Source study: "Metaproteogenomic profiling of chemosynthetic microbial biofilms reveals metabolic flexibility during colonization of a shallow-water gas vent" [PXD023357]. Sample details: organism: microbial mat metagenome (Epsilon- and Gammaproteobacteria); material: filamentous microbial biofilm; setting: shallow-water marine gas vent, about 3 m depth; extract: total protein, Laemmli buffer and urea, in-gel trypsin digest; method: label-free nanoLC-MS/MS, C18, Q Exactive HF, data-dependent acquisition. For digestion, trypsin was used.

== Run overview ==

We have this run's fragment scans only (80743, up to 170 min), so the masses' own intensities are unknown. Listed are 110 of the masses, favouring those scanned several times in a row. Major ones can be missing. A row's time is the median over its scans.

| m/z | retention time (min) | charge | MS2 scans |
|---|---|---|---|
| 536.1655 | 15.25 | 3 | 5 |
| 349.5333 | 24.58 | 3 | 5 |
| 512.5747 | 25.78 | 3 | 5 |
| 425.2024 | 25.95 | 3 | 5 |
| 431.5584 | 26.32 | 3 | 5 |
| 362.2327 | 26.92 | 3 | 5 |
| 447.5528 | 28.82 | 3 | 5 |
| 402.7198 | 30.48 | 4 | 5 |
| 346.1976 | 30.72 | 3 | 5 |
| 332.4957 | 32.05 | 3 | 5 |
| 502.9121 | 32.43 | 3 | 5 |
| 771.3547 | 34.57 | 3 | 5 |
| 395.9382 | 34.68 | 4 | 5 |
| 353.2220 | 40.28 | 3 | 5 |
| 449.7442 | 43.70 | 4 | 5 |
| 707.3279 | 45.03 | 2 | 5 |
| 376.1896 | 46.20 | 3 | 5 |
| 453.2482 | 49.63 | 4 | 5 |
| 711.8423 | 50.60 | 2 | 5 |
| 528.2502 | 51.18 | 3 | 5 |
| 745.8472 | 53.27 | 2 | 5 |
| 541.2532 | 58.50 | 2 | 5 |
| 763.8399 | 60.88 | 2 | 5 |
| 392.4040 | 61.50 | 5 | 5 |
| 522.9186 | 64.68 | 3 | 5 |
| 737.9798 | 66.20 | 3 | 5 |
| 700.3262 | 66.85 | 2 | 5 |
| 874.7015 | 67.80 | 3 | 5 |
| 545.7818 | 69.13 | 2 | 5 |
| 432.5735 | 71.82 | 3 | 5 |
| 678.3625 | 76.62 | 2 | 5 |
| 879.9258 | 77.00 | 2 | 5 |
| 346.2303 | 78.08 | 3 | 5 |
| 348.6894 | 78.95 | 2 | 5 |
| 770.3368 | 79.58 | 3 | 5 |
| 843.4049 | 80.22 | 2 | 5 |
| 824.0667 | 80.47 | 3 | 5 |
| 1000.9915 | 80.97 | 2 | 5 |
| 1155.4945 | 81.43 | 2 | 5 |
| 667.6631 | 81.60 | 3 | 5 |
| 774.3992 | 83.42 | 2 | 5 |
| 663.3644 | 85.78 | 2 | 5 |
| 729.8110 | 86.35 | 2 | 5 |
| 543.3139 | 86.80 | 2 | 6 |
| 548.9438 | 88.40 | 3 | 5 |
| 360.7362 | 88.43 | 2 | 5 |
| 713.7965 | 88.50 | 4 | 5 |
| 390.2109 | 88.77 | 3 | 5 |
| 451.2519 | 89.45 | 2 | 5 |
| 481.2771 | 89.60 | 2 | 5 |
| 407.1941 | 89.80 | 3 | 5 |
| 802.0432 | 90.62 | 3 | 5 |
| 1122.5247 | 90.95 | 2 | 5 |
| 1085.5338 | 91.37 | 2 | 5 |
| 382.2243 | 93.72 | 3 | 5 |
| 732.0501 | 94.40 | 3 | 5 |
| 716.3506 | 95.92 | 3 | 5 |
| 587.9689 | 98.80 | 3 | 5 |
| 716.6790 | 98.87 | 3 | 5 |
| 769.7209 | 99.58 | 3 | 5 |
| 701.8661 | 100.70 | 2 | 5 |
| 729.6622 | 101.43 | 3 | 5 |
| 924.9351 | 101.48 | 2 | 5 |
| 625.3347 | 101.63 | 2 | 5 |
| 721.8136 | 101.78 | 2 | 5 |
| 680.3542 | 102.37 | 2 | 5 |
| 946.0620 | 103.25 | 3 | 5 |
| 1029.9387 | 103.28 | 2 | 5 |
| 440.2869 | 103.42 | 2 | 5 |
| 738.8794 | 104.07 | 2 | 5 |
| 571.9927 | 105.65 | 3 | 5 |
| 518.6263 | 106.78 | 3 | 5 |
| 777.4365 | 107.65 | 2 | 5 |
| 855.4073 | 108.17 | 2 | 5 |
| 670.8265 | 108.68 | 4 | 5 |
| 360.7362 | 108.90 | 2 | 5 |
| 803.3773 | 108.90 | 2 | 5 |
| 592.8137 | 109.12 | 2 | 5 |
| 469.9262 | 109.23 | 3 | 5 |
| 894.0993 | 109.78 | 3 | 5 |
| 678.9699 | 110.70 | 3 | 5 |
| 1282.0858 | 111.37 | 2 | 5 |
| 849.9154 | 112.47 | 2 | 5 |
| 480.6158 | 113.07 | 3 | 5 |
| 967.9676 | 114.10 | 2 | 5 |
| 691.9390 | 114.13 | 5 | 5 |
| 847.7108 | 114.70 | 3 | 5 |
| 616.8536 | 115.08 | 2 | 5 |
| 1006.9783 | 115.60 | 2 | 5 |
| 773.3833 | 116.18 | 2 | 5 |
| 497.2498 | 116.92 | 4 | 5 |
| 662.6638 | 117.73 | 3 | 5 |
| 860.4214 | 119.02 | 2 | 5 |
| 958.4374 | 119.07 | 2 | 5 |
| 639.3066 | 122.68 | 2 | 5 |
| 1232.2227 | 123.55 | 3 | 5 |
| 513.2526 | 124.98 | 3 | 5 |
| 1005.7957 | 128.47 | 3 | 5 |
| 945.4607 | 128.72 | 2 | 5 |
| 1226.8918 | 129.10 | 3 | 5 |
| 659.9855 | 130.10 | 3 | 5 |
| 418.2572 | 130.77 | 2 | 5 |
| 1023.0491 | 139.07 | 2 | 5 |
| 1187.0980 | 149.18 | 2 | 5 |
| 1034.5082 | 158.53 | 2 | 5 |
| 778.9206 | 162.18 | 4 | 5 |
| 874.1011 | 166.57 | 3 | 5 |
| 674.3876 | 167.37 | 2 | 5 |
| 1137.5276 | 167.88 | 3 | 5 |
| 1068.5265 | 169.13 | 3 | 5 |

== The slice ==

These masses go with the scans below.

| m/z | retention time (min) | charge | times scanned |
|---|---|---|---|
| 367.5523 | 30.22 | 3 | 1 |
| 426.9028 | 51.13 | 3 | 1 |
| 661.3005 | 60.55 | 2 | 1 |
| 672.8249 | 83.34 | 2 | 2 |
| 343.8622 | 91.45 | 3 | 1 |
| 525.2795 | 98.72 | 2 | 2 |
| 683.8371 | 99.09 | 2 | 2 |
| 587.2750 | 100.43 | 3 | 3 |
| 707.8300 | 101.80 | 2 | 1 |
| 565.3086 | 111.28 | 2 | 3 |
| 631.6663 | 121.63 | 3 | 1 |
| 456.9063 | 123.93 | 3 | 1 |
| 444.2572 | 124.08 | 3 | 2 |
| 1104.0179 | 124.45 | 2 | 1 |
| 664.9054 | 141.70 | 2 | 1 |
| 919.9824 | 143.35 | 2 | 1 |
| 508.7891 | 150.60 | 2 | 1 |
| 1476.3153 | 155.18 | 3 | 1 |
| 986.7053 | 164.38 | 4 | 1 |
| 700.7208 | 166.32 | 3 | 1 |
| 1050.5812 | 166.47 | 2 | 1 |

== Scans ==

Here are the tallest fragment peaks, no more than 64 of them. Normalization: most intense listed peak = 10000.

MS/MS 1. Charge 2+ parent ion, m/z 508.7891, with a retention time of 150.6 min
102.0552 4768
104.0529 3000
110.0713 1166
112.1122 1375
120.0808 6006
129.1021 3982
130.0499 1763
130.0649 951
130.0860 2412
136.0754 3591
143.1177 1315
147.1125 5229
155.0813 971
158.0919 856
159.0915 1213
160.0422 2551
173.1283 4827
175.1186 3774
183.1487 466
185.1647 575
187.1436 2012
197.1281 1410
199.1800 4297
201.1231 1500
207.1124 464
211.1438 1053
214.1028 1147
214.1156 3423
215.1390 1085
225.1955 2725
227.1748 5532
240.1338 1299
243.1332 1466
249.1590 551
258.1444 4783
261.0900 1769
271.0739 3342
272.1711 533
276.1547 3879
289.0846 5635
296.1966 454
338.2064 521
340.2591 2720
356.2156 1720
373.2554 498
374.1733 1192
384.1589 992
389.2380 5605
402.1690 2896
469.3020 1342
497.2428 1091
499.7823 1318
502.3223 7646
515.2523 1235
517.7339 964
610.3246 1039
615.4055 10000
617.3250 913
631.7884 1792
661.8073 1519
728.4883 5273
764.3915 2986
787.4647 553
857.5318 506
Peptide: (ac)-MDLLLLEK
P(correct): 0.95
Fragment assignments:
615.4055	y5
502.3223	y4
289.0846	b2
389.2380	y3
227.1748	internal LL
728.4883	y6
147.1125	y1
258.1444	y2-H2O
102.0552	imm E
199.1800	internal LL-CO
129.1021	y1-H2O
276.1547	y2
271.0739	b2-H2O
104.0529	imm M
402.1690	b3
340.2591	internal LLL
130.0860	y1-NH3
261.0900	a2
356.2156	internal LLE
243.1332	internal LE
469.3020	internal LLLE
499.7823	p-H2O²⁺
515.2523	b4
374.1733	a3
497.2428	b4-H2O
215.1390	internal LE-CO
610.3246	b5-H2O
384.1589	b3-H2O
338.2064	internal LLE-H2O

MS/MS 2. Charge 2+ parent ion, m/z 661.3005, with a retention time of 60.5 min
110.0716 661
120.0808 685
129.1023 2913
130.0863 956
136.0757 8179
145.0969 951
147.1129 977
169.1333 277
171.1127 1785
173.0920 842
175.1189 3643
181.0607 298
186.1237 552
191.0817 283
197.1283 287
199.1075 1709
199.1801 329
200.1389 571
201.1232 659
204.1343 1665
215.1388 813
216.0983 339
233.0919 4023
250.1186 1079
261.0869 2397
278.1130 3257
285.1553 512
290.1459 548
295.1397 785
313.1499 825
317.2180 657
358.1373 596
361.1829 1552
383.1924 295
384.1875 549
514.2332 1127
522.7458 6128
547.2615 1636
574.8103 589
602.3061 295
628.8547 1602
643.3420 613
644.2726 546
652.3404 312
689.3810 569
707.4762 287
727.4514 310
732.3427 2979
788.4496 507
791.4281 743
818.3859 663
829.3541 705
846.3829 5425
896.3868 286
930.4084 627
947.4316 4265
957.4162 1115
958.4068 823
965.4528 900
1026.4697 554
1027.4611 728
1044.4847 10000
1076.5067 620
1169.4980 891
Peptide: YNPTNANWADR
P(correct): 0.99
Fragment assignments:
1044.4847	y9
136.0757	imm Y
522.7458	y9²⁺
846.3829	y7
947.4316	y8
175.1189	y1
278.1130	b2
732.3427	y6
261.0869	b2-NH3
171.1127	internal PT-CO
199.1075	internal PT
547.2615	y4
361.1829	y3
514.2332	y9-NH3²⁺
250.1186	a2
313.1499	internal NPT
295.1397	internal NPT-H2O
1027.4611	y9-NH3
829.3541	y7-NH3
930.4084	y8-NH3
358.1373	b3-NH3
1026.4697	y9-H2O
384.1875	internal PTNA
290.1459	y2
644.2726	b6-NH3
216.0983	internal TN

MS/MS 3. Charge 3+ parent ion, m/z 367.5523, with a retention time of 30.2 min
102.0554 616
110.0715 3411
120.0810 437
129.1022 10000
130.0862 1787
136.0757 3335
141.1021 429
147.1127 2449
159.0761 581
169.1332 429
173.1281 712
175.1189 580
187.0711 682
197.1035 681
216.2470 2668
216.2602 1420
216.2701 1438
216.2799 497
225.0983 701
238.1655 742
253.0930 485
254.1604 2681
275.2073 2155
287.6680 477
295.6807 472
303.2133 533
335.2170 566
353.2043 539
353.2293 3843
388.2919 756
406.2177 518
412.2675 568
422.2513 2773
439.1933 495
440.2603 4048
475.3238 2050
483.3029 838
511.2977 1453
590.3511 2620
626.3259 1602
Peptide: RPVSADSLKK
P(correct): 0.99
Fragment assignments:
129.1022	y1-H2O
440.2603	b4
353.2293	b3
422.2513	b4-H2O
254.1604	b2
590.3511	y5
147.1127	y1
275.2073	y2
475.3238	y4
130.0862	y1-NH3
626.3259	b6
511.2977	b5
483.3029	a5
388.2919	y3
238.1655	y4²⁺
187.0711	internal AD
159.0761	internal SA
412.2675	a4
335.2170	b3-H2O
295.6807	y5²⁺

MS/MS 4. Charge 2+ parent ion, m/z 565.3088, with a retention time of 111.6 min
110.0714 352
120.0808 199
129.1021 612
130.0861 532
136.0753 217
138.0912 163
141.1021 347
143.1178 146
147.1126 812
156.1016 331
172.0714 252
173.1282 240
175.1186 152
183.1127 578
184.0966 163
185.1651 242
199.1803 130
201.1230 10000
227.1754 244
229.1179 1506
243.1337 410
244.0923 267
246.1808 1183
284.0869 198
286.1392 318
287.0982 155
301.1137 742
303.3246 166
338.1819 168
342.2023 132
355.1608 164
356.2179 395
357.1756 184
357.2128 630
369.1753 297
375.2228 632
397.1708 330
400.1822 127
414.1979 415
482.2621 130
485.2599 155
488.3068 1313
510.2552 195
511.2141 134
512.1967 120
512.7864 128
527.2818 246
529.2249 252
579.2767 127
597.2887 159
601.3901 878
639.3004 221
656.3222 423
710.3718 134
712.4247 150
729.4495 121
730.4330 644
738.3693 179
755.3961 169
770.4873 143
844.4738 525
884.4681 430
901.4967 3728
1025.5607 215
Peptide: DLGNEILEVK
P(correct): 0.99
Fragment assignments:
201.1230	a2
901.4967	y8
229.1179	b2
488.3068	y4
246.1808	y2
601.3901	y5
147.1126	y1
301.1137	internal GNE
730.4330	y6
375.2228	y3
357.2128	y3-H2O
129.1021	y1-H2O
130.0861	y1-NH3
844.4738	y7
884.4681	y8-NH3
414.1979	internal LGNE
243.1337	internal EI
356.2179	internal EIL
286.1392	b3
244.0923	internal NE
172.0714	internal GN
529.2249	b5
227.1754	internal IL
357.1756	internal NEI
738.3693	b7-NH3
755.3961	b7
485.2599	internal EILE
712.4247	y6-H2O
511.2141	b5-H2O
342.2023	internal LEV
199.1803	internal IL-CO
400.1822	b4
512.1967	b5-NH3

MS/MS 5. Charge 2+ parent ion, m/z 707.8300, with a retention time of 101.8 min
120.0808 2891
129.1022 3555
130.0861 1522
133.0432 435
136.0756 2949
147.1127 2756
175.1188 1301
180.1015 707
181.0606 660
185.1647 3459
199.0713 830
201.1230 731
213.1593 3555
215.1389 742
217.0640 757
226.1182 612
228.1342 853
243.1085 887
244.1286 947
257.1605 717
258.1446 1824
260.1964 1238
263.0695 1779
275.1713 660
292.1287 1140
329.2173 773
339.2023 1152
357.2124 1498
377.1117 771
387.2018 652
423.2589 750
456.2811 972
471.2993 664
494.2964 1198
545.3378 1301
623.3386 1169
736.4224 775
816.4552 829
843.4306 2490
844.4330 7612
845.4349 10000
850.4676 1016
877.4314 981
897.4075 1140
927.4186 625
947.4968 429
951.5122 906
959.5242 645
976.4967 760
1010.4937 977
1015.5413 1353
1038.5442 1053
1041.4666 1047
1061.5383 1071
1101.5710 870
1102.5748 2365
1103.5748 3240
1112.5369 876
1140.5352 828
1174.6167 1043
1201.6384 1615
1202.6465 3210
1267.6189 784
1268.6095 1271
Peptide: M(ox)DNSTNIEAYLK
P(correct): 0.99
Fragment assignments:
129.1022	y1-H2O
136.0756	imm Y
147.1127	y1
263.0695	b2
130.0861	y1-NH3
260.1964	y2
494.2964	y4
623.3386	y5
1038.5442	y9
850.4676	y7
951.5122	y8
199.0713	b2-CH4SO
1267.6189	y11
736.4224	y6
377.1117	b3
423.2589	y3

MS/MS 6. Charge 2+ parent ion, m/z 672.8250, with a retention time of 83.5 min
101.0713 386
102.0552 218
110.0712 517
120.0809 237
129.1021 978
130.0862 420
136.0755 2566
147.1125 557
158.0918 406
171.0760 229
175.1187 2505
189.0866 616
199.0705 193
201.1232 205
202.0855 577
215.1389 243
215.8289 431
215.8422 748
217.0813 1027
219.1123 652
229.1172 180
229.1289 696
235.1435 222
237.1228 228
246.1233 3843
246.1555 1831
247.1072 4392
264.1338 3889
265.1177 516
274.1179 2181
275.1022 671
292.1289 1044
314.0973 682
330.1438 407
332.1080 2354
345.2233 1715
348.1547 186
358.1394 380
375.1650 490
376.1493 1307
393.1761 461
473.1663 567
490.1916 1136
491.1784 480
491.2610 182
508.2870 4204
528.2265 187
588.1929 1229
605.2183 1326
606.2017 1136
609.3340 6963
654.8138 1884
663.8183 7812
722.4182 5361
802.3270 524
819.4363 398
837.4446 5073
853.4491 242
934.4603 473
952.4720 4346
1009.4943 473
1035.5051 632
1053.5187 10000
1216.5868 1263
Peptide: QYTDDLTYVAR
P(correct): 0.99
Fragment assignments:
1053.5187	y9
663.8183	p-H2O²⁺
609.3340	y5
722.4182	y6
837.4446	y7
247.1072	internal YT-H2O
952.4720	y8
508.2870	y4
264.1338	a2
136.0755	imm Y
175.1187	y1
332.1080	internal TDD
274.1179	b2-H2O
246.1555	y2
345.2233	y3
605.2183	b5-H2O
376.1493	b3-NH3
1216.5868	y10
606.2017	b5-NH3
490.1916	b4-H2O
292.1289	b2
217.0813	internal TD
229.1289	y2-NH3
314.0973	internal TDD-H2O
275.1022	b2-NH3
1035.5051	y9-H2O
189.0866	internal TD-CO
265.1177	internal YT
375.1650	b3-H2O
491.1784	b4-NH3
934.4603	y8-H2O
393.1761	b3
158.0918	y1-NH3
819.4363	y7-H2O
101.0713	a1
215.1389	internal LT
237.1228	internal YT-CO
201.1232	internal DL-CO
199.0705	internal TD-H2O
491.2610	y4-NH3
229.1172	internal DL

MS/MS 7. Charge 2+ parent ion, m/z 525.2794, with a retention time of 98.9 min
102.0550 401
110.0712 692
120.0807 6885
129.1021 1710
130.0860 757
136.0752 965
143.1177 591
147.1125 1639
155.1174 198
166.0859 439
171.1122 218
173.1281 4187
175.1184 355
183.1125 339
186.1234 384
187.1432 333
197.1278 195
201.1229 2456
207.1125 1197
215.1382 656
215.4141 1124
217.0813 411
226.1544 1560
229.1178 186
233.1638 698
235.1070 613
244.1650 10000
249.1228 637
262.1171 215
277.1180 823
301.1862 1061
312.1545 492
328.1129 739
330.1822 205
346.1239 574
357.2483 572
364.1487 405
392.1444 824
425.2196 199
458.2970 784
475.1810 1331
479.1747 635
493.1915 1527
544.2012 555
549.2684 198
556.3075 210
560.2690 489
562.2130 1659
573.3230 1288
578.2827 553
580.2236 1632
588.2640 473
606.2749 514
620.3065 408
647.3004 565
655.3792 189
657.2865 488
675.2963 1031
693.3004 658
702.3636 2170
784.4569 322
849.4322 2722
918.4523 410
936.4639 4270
Peptide: ISFEDTIPK
P(correct): 0.99
Fragment assignments:
244.1650	y2
120.0807	imm F
936.4639	y8
173.1281	a2
849.4322	y7
201.1229	b2
702.3636	y6
129.1021	y1-H2O
147.1125	y1
226.1544	y2-H2O
493.1915	internal FEDT
573.3230	y5
207.1125	internal SF-CO
675.2963	b6-H2O
392.1444	internal FED
277.1180	internal FE
458.2970	y4
130.0860	y1-NH3
328.1129	internal EDT-H2O
693.3004	b6
215.1382	internal TI
249.1228	internal FE-CO
479.1747	internal SFED
235.1070	internal SF
346.1239	internal EDT
357.2483	y3
217.0813	internal DT
918.4523	y8-H2O
364.1487	internal SFE
102.0550	imm E
183.1125	b2-H2O
187.1432	internal TI-CO
330.1822	b3-H2O
425.2196	y7²⁺
197.1278	internal TI-H2O

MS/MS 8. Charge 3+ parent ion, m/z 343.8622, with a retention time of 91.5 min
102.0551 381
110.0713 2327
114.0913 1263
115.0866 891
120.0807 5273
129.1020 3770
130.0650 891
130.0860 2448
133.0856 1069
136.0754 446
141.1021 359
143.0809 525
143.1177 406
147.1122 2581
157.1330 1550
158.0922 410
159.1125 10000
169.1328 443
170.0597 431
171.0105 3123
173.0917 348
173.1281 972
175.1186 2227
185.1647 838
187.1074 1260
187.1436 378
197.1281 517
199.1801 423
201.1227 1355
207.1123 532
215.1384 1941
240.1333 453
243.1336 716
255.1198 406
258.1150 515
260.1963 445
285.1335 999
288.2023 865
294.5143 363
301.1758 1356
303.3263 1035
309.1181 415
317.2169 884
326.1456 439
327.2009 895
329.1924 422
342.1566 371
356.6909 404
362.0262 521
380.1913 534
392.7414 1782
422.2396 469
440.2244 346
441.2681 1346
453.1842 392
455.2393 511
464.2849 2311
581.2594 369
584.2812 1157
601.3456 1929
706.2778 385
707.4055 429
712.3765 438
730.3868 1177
Peptide: SVLEHFGIK
P(correct): 0.99
Fragment assignments:
159.1125	y3²⁺
120.0807	imm F
129.1020	y1-H2O
147.1122	y1
130.0860	y1-NH3
110.0713	imm H
464.2849	y4
215.1384	internal LE-CO
601.3456	y5
301.1758	y5²⁺
187.1074	b2
730.3868	y6
285.1335	internal HF
317.2169	y3
243.1336	internal LE
380.1913	internal LEH
455.2393	internal HFGI
422.2396	y7²⁺
260.1963	y2
712.3765	y6-H2O
356.6909	y6-H2O²⁺
102.0551	imm E
342.1566	internal HFG

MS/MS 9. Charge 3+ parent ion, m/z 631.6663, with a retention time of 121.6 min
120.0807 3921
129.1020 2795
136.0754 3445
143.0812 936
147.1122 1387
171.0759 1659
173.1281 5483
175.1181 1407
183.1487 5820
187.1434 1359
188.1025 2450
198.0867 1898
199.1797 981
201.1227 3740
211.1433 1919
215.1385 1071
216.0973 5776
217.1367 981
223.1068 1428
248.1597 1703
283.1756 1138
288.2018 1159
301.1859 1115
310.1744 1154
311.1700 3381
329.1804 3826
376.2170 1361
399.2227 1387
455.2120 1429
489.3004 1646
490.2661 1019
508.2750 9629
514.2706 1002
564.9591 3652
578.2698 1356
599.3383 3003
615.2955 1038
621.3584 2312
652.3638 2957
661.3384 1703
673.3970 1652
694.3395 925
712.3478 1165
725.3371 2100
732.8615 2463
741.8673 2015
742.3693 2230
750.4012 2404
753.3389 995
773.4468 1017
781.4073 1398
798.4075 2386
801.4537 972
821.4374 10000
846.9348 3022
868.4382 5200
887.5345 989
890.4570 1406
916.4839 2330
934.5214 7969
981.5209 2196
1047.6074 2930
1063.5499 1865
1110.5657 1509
Peptide: ISPIEDKEISDYLKN(deam)K
P(correct): 0.95
Fragment assignments:
173.1281	a2
868.4382	y7
201.1227	b2
564.9591	y14³⁺
136.0754	imm Y
846.9348	y14²⁺
129.1020	y1-H2O
732.8615	y12-H2O²⁺
798.4075	y13²⁺
742.3693	y12²⁺+i
981.5209	y8
741.8673	y12²⁺
1110.5657	y9
455.2120	internal PIED
890.4570	y15²⁺
781.4073	y6
147.1122	y1
712.3478	internal PIEDKE

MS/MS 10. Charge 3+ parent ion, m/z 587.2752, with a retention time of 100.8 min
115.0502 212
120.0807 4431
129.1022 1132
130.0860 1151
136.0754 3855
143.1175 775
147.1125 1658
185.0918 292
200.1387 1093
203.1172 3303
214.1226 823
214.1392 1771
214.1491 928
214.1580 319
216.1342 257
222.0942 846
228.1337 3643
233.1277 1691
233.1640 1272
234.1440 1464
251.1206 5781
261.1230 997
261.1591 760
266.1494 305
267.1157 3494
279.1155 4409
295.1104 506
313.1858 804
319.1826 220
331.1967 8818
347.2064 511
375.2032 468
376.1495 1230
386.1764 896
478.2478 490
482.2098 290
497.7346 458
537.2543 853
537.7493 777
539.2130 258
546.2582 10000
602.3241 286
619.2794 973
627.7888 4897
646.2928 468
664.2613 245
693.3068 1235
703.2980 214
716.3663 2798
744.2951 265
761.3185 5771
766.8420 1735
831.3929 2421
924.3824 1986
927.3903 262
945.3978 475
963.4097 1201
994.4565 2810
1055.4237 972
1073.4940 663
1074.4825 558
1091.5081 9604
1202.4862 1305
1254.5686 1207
Peptide: GGIFMYPYDNRDPSK
P(correct): 0.99
Fragment assignments:
546.2582	y9²⁺
1091.5081	y9
331.1967	y3
251.1206	internal FM-CO
761.3185	internal PYDNRD
627.7888	y10²⁺
120.0807	imm F
279.1155	internal FM
136.0754	imm Y
228.1337	b3
267.1157	internal MY-CO
994.4565	y8
716.3663	y6
831.3929	y7
766.8420	y12²⁺
233.1277	internal YP-CO
147.1125	y1
234.1440	y2
233.1640	internal IF-CO
693.3068	y11²⁺
376.1495	internal PYD
1254.5686	y10
130.0860	y1-NH3
129.1022	y1-H2O
200.1387	a3
261.1230	internal YP
619.2794	y10-NH3²⁺
386.1764	internal DNR
537.2543	y9-H2O²⁺
313.1858	y3-H2O
537.7493	y9-NH3²⁺
261.1591	internal IF
1073.4940	y9-H2O
1074.4825	y9-NH3
347.2064	a4
295.1104	internal MY
375.2032	b4
646.2928	internal PYDNR
497.7346	y8²⁺
185.0918	internal PS
602.3241	y5
539.2130	internal YPYD
216.1342	y2-H2O
115.0502	b2

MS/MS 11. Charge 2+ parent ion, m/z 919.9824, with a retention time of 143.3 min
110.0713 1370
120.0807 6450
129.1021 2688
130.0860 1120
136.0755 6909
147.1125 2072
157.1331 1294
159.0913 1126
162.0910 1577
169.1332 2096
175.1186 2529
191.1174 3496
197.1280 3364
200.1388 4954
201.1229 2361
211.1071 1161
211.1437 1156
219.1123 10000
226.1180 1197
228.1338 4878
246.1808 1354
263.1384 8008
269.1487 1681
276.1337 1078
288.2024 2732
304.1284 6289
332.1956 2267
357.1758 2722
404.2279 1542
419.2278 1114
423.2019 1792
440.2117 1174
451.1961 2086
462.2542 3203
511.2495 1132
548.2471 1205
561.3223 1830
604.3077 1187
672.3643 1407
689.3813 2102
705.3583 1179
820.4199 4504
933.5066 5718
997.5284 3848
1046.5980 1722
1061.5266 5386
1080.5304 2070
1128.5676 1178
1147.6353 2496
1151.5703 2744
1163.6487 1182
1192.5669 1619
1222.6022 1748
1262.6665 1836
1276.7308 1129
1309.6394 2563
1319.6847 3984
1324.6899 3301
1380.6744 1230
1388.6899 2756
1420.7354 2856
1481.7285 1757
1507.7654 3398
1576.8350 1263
Peptide: GLGHAILTGETLIGNEPF
P(correct): 0.25
Other candidates: PIRSAM(ox)YAMLLEGSRK (0.05)
Fragment assignments for the leading candidate:
263.1384	y2
120.0807	imm F
200.1388	a3
228.1338	b3
110.0713	imm H
1576.8350	b16
1163.6487	b12
1276.7308	b13

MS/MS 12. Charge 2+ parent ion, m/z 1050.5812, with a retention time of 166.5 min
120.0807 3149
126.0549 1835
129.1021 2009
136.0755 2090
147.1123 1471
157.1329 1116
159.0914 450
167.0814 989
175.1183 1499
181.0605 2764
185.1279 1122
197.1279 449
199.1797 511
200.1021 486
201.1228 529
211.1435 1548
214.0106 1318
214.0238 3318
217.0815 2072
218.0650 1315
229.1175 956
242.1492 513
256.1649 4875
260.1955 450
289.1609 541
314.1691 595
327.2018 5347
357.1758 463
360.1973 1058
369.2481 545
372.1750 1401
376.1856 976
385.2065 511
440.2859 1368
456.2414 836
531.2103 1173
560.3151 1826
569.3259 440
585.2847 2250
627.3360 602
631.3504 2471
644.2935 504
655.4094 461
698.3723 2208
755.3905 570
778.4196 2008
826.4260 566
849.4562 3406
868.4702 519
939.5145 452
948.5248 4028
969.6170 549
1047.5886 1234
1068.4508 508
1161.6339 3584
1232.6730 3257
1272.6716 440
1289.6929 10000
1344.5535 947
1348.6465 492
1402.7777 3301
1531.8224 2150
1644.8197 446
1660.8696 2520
Peptide: AAIAIEELGANVVAFASLANR
P(correct): 0.50
Other candidates: AALAIEELGANVVAFASLANR (0.50)
Fragment assignments for the leading candidate:
1289.6929	y13
327.2018	b4
256.1649	b3
948.5248	y9
1161.6339	y11
849.4562	y8
1402.7777	y14
1232.6730	y12
120.0807	imm F
1660.8696	y16
631.3504	y6
698.3723	b7
1531.8224	y15
778.4196	y7
560.3151	y5
175.1183	y1
372.1750	internal IEE
440.2859	b5
1047.5886	y10
185.1279	internal AI
157.1329	internal AI-CO
360.1973	y3
314.1691	internal AIE
369.2481	internal AIAI
289.1609	y2
201.1228	internal SL
868.4702	b9
242.1492	internal LGA
939.5145	b10
569.3259	b6
1272.6716	y13-NH3

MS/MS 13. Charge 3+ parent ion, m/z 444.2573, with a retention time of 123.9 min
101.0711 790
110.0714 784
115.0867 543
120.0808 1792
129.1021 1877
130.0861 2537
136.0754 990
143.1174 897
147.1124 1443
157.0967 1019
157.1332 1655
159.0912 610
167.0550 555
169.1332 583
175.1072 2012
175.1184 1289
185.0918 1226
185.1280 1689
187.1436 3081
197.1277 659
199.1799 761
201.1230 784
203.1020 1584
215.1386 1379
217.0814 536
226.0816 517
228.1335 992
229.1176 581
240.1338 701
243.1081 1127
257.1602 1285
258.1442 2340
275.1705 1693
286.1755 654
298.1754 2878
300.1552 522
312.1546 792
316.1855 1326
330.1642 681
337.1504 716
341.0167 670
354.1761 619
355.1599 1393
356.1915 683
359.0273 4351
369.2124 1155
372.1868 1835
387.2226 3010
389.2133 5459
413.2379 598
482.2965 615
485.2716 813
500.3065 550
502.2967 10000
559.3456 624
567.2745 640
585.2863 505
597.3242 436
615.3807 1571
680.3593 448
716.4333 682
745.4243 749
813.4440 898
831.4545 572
Peptide: TTLAIDTIINQK
P(correct): 0.75
Other candidates: TTIAIDTILNQK (0.25)
Fragment assignments for the leading candidate:
502.2967	y4
389.2133	y3
187.1436	internal TL-CO
387.2226	b4
298.1754	b3-H2O
130.0861	y1-NH3
258.1442	y2-NH3
175.1072	a2
129.1021	y1-H2O
372.1868	y3-NH3
275.1705	y2
185.1280	internal LA
157.1332	internal LA-CO
203.1020	b2
615.3807	y5
147.1124	y1
215.1386	internal TL
316.1855	b3
257.1602	y2-H2O
185.0918	b2-H2O
369.2124	b4-H2O
243.1081	internal NQ
228.1335	internal IN
813.4440	y7-H2O
485.2716	y4-NH3
312.1546	internal IDT-H2O
101.0711	imm Q
201.1230	internal ID-CO
356.1915	internal INQ
716.4333	y6
330.1642	internal IDT
197.1277	internal TL-H2O
286.1755	internal TLA
482.2965	b5-H2O
413.2379	internal LAID
229.1176	internal ID
831.4545	y7
500.3065	b5
217.0814	internal DT
300.1552	internal AID
597.3242	b6-H2O

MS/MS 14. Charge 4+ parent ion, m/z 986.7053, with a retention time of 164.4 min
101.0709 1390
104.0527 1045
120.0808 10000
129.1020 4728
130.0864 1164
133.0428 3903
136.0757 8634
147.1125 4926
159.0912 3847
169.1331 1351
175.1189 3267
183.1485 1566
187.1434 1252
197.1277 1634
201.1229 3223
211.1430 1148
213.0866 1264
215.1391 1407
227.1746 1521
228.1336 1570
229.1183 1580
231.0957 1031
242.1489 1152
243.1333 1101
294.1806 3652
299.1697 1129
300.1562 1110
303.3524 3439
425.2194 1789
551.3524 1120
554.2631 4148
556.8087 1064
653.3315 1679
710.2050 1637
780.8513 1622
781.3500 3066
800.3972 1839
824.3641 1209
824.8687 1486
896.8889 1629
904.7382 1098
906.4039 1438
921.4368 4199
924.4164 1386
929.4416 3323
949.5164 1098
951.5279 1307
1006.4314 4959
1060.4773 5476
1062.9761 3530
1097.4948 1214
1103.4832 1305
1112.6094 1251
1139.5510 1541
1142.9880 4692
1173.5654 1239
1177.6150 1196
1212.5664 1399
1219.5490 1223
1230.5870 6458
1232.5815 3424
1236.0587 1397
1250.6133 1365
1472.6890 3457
Peptide: KLEDFPQHDTDAYSYSGGLC(cam)MANQGLLEFVEMFK as its M+3 isotope
P(correct): 0.90
Fragment assignments:
120.0808	imm F
136.0757	imm Y
1006.4314	b18²⁺
147.1125	y1
129.1020	y1-H2O
1142.9880	b20²⁺
554.2631	y4
133.0428	imm C(cam)
294.1806	y2
1062.9761	b19²⁺
929.4416	y7
781.3500	b13²⁺+i
800.3972	y6
425.2194	y3
653.3315	y5
896.8889	b15-H2O²⁺
780.8513	b13²⁺
228.1336	internal GGL
824.8687	b14²⁺+i
101.0709	imm Q
1103.4832	y29³⁺
824.3641	b14²⁺
130.0864	y1-NH3
299.1697	internal QGL
104.0527	imm M

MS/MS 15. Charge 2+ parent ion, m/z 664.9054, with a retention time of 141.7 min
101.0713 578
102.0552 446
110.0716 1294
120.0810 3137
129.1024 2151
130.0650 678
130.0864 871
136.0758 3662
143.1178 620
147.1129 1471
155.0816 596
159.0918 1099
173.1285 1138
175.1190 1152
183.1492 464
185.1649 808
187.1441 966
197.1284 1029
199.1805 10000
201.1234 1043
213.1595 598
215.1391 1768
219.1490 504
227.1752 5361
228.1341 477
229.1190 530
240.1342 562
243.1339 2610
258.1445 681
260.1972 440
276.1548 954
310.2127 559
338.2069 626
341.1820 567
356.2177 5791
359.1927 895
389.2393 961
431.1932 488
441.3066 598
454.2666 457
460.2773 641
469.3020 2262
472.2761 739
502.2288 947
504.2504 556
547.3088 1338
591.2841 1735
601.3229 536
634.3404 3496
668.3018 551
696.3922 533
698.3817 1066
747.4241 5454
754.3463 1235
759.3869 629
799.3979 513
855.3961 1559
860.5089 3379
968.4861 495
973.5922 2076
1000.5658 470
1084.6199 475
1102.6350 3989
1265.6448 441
Peptide: no confident match

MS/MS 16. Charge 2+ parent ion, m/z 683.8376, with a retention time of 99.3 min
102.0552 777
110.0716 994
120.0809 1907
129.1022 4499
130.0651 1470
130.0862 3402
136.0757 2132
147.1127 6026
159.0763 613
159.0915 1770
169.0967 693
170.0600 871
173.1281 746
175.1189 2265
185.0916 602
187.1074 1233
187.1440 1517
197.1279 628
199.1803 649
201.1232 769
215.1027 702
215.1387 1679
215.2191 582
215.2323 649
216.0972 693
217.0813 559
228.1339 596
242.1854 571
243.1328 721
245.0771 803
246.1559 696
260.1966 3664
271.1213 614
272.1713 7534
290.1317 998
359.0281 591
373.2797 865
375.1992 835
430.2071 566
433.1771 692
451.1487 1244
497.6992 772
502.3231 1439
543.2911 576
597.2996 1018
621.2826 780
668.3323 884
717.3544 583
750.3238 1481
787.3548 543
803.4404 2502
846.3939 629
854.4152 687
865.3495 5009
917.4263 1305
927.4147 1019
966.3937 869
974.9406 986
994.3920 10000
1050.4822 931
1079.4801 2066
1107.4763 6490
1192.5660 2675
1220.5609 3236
Peptide: MRDAFEDELLK
P(correct): 0.99
Fragment assignments:
994.3920	b8
1107.4763	b9
147.1127	y1
865.3495	b7
129.1022	y1-H2O
260.1966	y2
130.0862	y1-NH3
1220.5609	b10
1192.5660	a10
1079.4801	a9
120.0809	imm F
215.1387	internal EL-CO
750.3238	b6
502.3231	y4
966.3937	a8
373.2797	y3
245.0771	internal ED
621.2826	b5
102.0552	imm E
497.6992	b8²⁺
243.1328	internal EL
433.1771	b7²⁺
271.1213	b2-NH3
242.1854	y2-H2O
217.0813	internal ED-CO

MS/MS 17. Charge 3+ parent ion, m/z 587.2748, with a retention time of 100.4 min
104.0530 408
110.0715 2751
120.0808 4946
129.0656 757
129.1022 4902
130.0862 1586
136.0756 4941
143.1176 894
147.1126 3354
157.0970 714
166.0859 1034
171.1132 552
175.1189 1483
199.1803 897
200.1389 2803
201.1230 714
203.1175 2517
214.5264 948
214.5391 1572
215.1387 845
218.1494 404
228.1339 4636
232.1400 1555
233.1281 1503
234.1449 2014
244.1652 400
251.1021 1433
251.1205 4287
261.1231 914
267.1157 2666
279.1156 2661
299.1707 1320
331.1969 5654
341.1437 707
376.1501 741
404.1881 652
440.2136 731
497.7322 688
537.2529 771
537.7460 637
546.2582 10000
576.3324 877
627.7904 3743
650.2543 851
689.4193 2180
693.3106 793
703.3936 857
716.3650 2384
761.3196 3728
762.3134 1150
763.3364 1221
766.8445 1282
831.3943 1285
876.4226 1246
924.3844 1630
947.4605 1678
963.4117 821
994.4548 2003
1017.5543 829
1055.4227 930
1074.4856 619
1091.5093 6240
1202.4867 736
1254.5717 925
Same precursor as scan 10 and at about the same time. Recurring here: that scan's y8, y8²⁺, y9, y9²⁺, y10, y10²⁺, y11²⁺ and y12²⁺.
Peptide: GGIFMYPYDNRDPSK
P(correct): 0.99
Fragment assignments:
546.2582	y9²⁺
1091.5093	y9
331.1969	y3
120.0808	imm F
136.0756	imm Y
129.1022	y1-H2O
228.1339	b3
251.1205	internal FM-CO
627.7904	y10²⁺
761.3196	internal PYDNRD
147.1126	y1
200.1389	a3
279.1156	internal FM
716.3650	y6
234.1449	y2
994.4548	y8
130.0862	y1-NH3
233.1281	internal YP-CO
831.3943	y7
766.8445	y12²⁺
1254.5717	y10
261.1231	internal YP
143.1176	internal GI-CO
693.3106	y11²⁺
537.2529	y9-H2O²⁺
376.1501	internal PYD
157.0970	y3-H2O²⁺
497.7322	y8²⁺
537.7460	y9-NH3²⁺
1074.4856	y9-NH3
171.1132	internal GI
104.0530	imm M

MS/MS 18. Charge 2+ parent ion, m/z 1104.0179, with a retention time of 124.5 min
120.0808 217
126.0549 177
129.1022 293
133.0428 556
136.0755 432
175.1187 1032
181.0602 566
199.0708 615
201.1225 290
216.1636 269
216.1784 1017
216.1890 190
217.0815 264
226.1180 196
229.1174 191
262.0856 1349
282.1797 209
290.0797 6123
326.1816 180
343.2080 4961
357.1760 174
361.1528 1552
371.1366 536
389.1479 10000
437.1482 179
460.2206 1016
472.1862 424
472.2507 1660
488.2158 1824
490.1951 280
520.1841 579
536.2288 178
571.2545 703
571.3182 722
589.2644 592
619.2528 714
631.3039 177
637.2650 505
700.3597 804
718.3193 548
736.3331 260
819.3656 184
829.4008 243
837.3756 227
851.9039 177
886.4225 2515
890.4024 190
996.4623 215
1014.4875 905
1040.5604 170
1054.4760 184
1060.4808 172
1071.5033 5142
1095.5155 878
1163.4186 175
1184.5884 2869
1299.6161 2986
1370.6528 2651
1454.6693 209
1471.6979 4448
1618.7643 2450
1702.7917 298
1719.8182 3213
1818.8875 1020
Peptide: C(cam)EVVTFTADLGQGEEVEPAR
P(correct): 0.55
Other candidates: C(cam)EVVTFTADIGQGEEVEPAR (0.45)
Fragment assignments for the leading candidate:
389.1479	b3
290.0797	b2
1071.5033	y10
343.2080	y3
1471.6979	y14
1719.8182	y16
1299.6161	y12
1184.5884	y11
1370.6528	y13
886.4225	y8
1618.7643	y15
488.2158	b4
472.2507	y4
361.1528	a3
262.0856	a2
175.1187	y1
1818.8875	y17
460.2206	a4
1014.4875	y9
700.3597	y6
571.3182	y5
571.2545	b5-H2O
589.2644	b5
133.0428	a1
718.3193	b6-H2O
371.1366	b3-H2O
1702.7917	y16-NH3
201.1225	internal VT
736.3331	b6
829.4008	y7
837.3756	b7
120.0808	imm F
1454.6693	y14-NH3
229.1174	internal EV
890.4024	b8-H2O
819.3656	b7-H2O
1054.4760	y10-NH3
326.1816	y3-NH3
851.9039	y16-NH3²⁺
357.1760	internal ADLG

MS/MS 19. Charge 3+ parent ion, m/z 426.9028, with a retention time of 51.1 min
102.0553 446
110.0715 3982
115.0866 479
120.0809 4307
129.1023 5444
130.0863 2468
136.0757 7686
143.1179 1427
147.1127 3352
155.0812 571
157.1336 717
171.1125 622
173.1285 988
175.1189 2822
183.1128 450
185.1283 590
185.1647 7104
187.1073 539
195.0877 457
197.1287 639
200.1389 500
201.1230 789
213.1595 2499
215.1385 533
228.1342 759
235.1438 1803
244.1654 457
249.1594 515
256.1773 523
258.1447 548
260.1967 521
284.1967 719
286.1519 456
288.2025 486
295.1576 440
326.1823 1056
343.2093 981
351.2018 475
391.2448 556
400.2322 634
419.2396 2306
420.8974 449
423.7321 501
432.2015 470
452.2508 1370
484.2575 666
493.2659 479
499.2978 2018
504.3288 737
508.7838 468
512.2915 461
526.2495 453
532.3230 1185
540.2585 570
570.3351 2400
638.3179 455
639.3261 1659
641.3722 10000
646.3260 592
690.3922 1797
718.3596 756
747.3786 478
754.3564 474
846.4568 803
Peptide: RVYLTGHTGFK
P(correct): 0.99
Fragment assignments:
136.0757	imm Y
129.1023	y1-H2O
120.0809	b2-NH3²⁺
110.0715	imm H
147.1127	y1
130.0863	y1-NH3
419.2396	b3
690.3922	b6
452.2508	y4
532.3230	b4
504.3288	a4
484.2575	b9-H2O²⁺
646.3260	y6
391.2448	a3
256.1773	b2
493.2659	b9²⁺
747.3786	y7
351.2018	y3
286.1519	y5-H2O²⁺
420.8974	p-H2O³⁺
295.1576	y5²⁺

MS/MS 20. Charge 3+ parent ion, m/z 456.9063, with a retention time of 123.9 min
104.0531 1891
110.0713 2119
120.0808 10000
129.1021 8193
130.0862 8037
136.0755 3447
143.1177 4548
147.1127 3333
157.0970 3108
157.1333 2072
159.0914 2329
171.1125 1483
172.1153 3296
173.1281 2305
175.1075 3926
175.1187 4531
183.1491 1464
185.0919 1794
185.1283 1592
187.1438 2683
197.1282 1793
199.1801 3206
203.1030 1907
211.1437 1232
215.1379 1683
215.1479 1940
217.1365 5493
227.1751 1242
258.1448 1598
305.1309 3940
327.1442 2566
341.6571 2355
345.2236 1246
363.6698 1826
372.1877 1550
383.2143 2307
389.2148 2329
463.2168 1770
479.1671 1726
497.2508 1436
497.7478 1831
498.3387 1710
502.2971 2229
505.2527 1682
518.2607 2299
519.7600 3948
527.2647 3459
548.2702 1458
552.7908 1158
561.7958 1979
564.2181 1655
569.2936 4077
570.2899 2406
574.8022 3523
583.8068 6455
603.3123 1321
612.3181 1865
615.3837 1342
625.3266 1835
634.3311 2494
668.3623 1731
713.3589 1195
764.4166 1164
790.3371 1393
Peptide: TTLAIDTIINQK + a calcium ion in place of two protons (+37.947 Da) (site open)
P(correct): 0.75
Other candidates: TTIAIDTILNQK + a calcium ion in place of two protons (+37.947 Da) (site open) (0.15)
Fragment assignments for the leading candidate:
129.1021	y1-H2O
130.0862	y1-NH3
583.8068	y10²⁺
175.1075	a2
574.8022	y10-H2O²⁺
527.2647	y9²⁺
147.1127	y1
634.3311	y11²⁺
389.2148	y3
518.2607	y9-H2O²⁺
502.2971	y4
203.1030	b2
625.3266	y11-H2O²⁺
185.0919	b2-H2O
258.1448	y2-NH3
372.1877	y3-NH3
615.3837	y5

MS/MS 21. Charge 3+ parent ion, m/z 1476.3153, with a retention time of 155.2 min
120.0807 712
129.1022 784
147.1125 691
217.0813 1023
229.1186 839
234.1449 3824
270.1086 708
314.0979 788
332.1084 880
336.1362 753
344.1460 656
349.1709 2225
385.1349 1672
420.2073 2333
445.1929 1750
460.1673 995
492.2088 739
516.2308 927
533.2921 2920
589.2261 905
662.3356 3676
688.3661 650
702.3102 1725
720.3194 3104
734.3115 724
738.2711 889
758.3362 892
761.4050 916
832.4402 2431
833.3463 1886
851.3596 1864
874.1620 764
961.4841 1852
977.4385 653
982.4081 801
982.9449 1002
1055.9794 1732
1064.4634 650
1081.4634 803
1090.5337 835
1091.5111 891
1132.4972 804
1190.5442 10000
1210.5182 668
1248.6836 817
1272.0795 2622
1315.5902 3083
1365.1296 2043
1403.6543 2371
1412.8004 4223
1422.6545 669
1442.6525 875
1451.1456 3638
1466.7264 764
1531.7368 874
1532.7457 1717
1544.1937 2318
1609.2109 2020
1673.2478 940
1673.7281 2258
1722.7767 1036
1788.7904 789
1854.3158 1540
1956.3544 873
Peptide: LDDTAGFMMVEEWGDVSYPTAFGMEDKSPEEEAVELADSK as its M+1 isotope
P(correct): 0.85
Fragment assignments:
1190.5442	y22²⁺
234.1449	y2
662.3356	y6
1451.1456	y27²⁺
720.3194	b7
1315.5902	y24²⁺
533.2921	y5
1272.0795	y23²⁺
832.4402	y8
1403.6543	y13
420.2073	y4
1544.1937	y28²⁺
349.1709	y3
1365.1296	y25²⁺
833.3463	b8-H2O
851.3596	b8
961.4841	y9
445.1929	b4
1055.9794	y19²⁺
702.3102	b7-H2O
1532.7457	y14+i
1722.7767	y31²⁺
217.0813	internal DT
1673.2478	y30²⁺
516.2308	b5
761.4050	y7
332.1084	internal DDT
1442.6525	y27-NH3²⁺
1531.7368	y14
229.1186	b2
1090.5337	y10
1081.4634	b10
982.4081	b9
314.0979	internal DDT-H2O
129.1022	y1-H2O
336.1362	internal GFM
120.0807	imm F
147.1125	y1
1422.6545	y26²⁺
1210.5182	b11
344.1460	b3

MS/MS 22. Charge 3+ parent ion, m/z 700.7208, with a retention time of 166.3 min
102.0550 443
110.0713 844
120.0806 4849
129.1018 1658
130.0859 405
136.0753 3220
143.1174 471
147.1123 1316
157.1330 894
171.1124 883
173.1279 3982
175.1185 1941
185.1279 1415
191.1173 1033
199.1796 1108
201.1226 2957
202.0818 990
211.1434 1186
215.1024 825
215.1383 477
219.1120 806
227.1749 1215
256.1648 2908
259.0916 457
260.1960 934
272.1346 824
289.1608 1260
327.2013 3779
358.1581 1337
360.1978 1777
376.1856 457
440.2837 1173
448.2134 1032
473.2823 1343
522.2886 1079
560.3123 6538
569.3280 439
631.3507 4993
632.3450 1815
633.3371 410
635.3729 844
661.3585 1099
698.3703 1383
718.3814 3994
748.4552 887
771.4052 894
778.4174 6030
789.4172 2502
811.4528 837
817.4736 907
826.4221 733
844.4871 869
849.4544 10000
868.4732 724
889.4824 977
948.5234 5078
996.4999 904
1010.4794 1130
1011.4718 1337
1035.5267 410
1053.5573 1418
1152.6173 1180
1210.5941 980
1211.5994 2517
Peptide: AAIAIEELGANVVAFASLANR
P(correct): 0.50
Other candidates: AALAIEELGANVVAFASLANR (0.50)
Fragment assignments for the leading candidate:
849.4544	y8
560.3123	y5
778.4174	y7
948.5234	y9
631.3507	y6
120.0806	imm F
173.1279	internal SL-CO
327.2013	b4
201.1226	internal SL
256.1648	b3
175.1185	y1
360.1978	y3
1053.5573	b11
185.1279	internal AI
698.3703	b7
473.2823	y4
289.1608	y2
1152.6173	b12
440.2837	b5
191.1173	internal AF-CO
157.1330	internal AI-CO
171.1124	internal LG
811.4528	b8
272.1346	y2-NH3
219.1120	internal AF
868.4732	b9
143.1174	internal LG-CO
259.0916	internal EE
102.0550	imm E
569.3280	b6

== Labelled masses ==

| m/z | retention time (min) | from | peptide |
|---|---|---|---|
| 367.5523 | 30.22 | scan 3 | RPVSADSLKK |
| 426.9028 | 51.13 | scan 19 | RVYLTGHTGFK |
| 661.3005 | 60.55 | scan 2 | YNPTNANWADR |
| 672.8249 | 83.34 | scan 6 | QYTDDLTYVAR |
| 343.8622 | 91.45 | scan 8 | SVLEHFGIK |
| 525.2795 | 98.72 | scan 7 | ISFEDTIPK |
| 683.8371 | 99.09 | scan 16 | MRDAFEDELLK |
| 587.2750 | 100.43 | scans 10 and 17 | GGIFMYPYDNRDPSK |
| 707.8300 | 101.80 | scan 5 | M(ox)DNSTNIEAYLK |
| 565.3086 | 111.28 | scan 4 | DLGNEILEVK |
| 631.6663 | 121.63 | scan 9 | ISPIEDKEISDYLKN(deam)K |
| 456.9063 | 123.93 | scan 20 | TTLAIDTIINQK, carrying a calcium ion in place of two protons (+37.947 Da) at an undetermined site (I or L uncertain) |
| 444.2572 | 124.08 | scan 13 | TTLAIDTIINQK (I or L uncertain) |
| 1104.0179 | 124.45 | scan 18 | C(cam)EVVTFTADLGQGEEVEPAR (I or L uncertain) |
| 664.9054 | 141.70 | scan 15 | no label |
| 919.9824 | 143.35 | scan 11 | GLGHAILTGETLIGNEPF (only a guess) |
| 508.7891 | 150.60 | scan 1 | (ac)-MDLLLLEK |
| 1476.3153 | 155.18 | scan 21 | LDDTAGFMMVEEWGDVSYPTAFGMEDKSPEEEAVELADSK as its M+1 isotope |
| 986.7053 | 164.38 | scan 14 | KLEDFPQHDTDAYSYSGGLC(cam)MANQGLLEFVEMFK as its M+3 isotope |
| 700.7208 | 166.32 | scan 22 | AAIAIEELGANVVAFASLANR (I or L uncertain) |
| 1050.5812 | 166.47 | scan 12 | AAIAIEELGANVVAFASLANR (I or L uncertain) |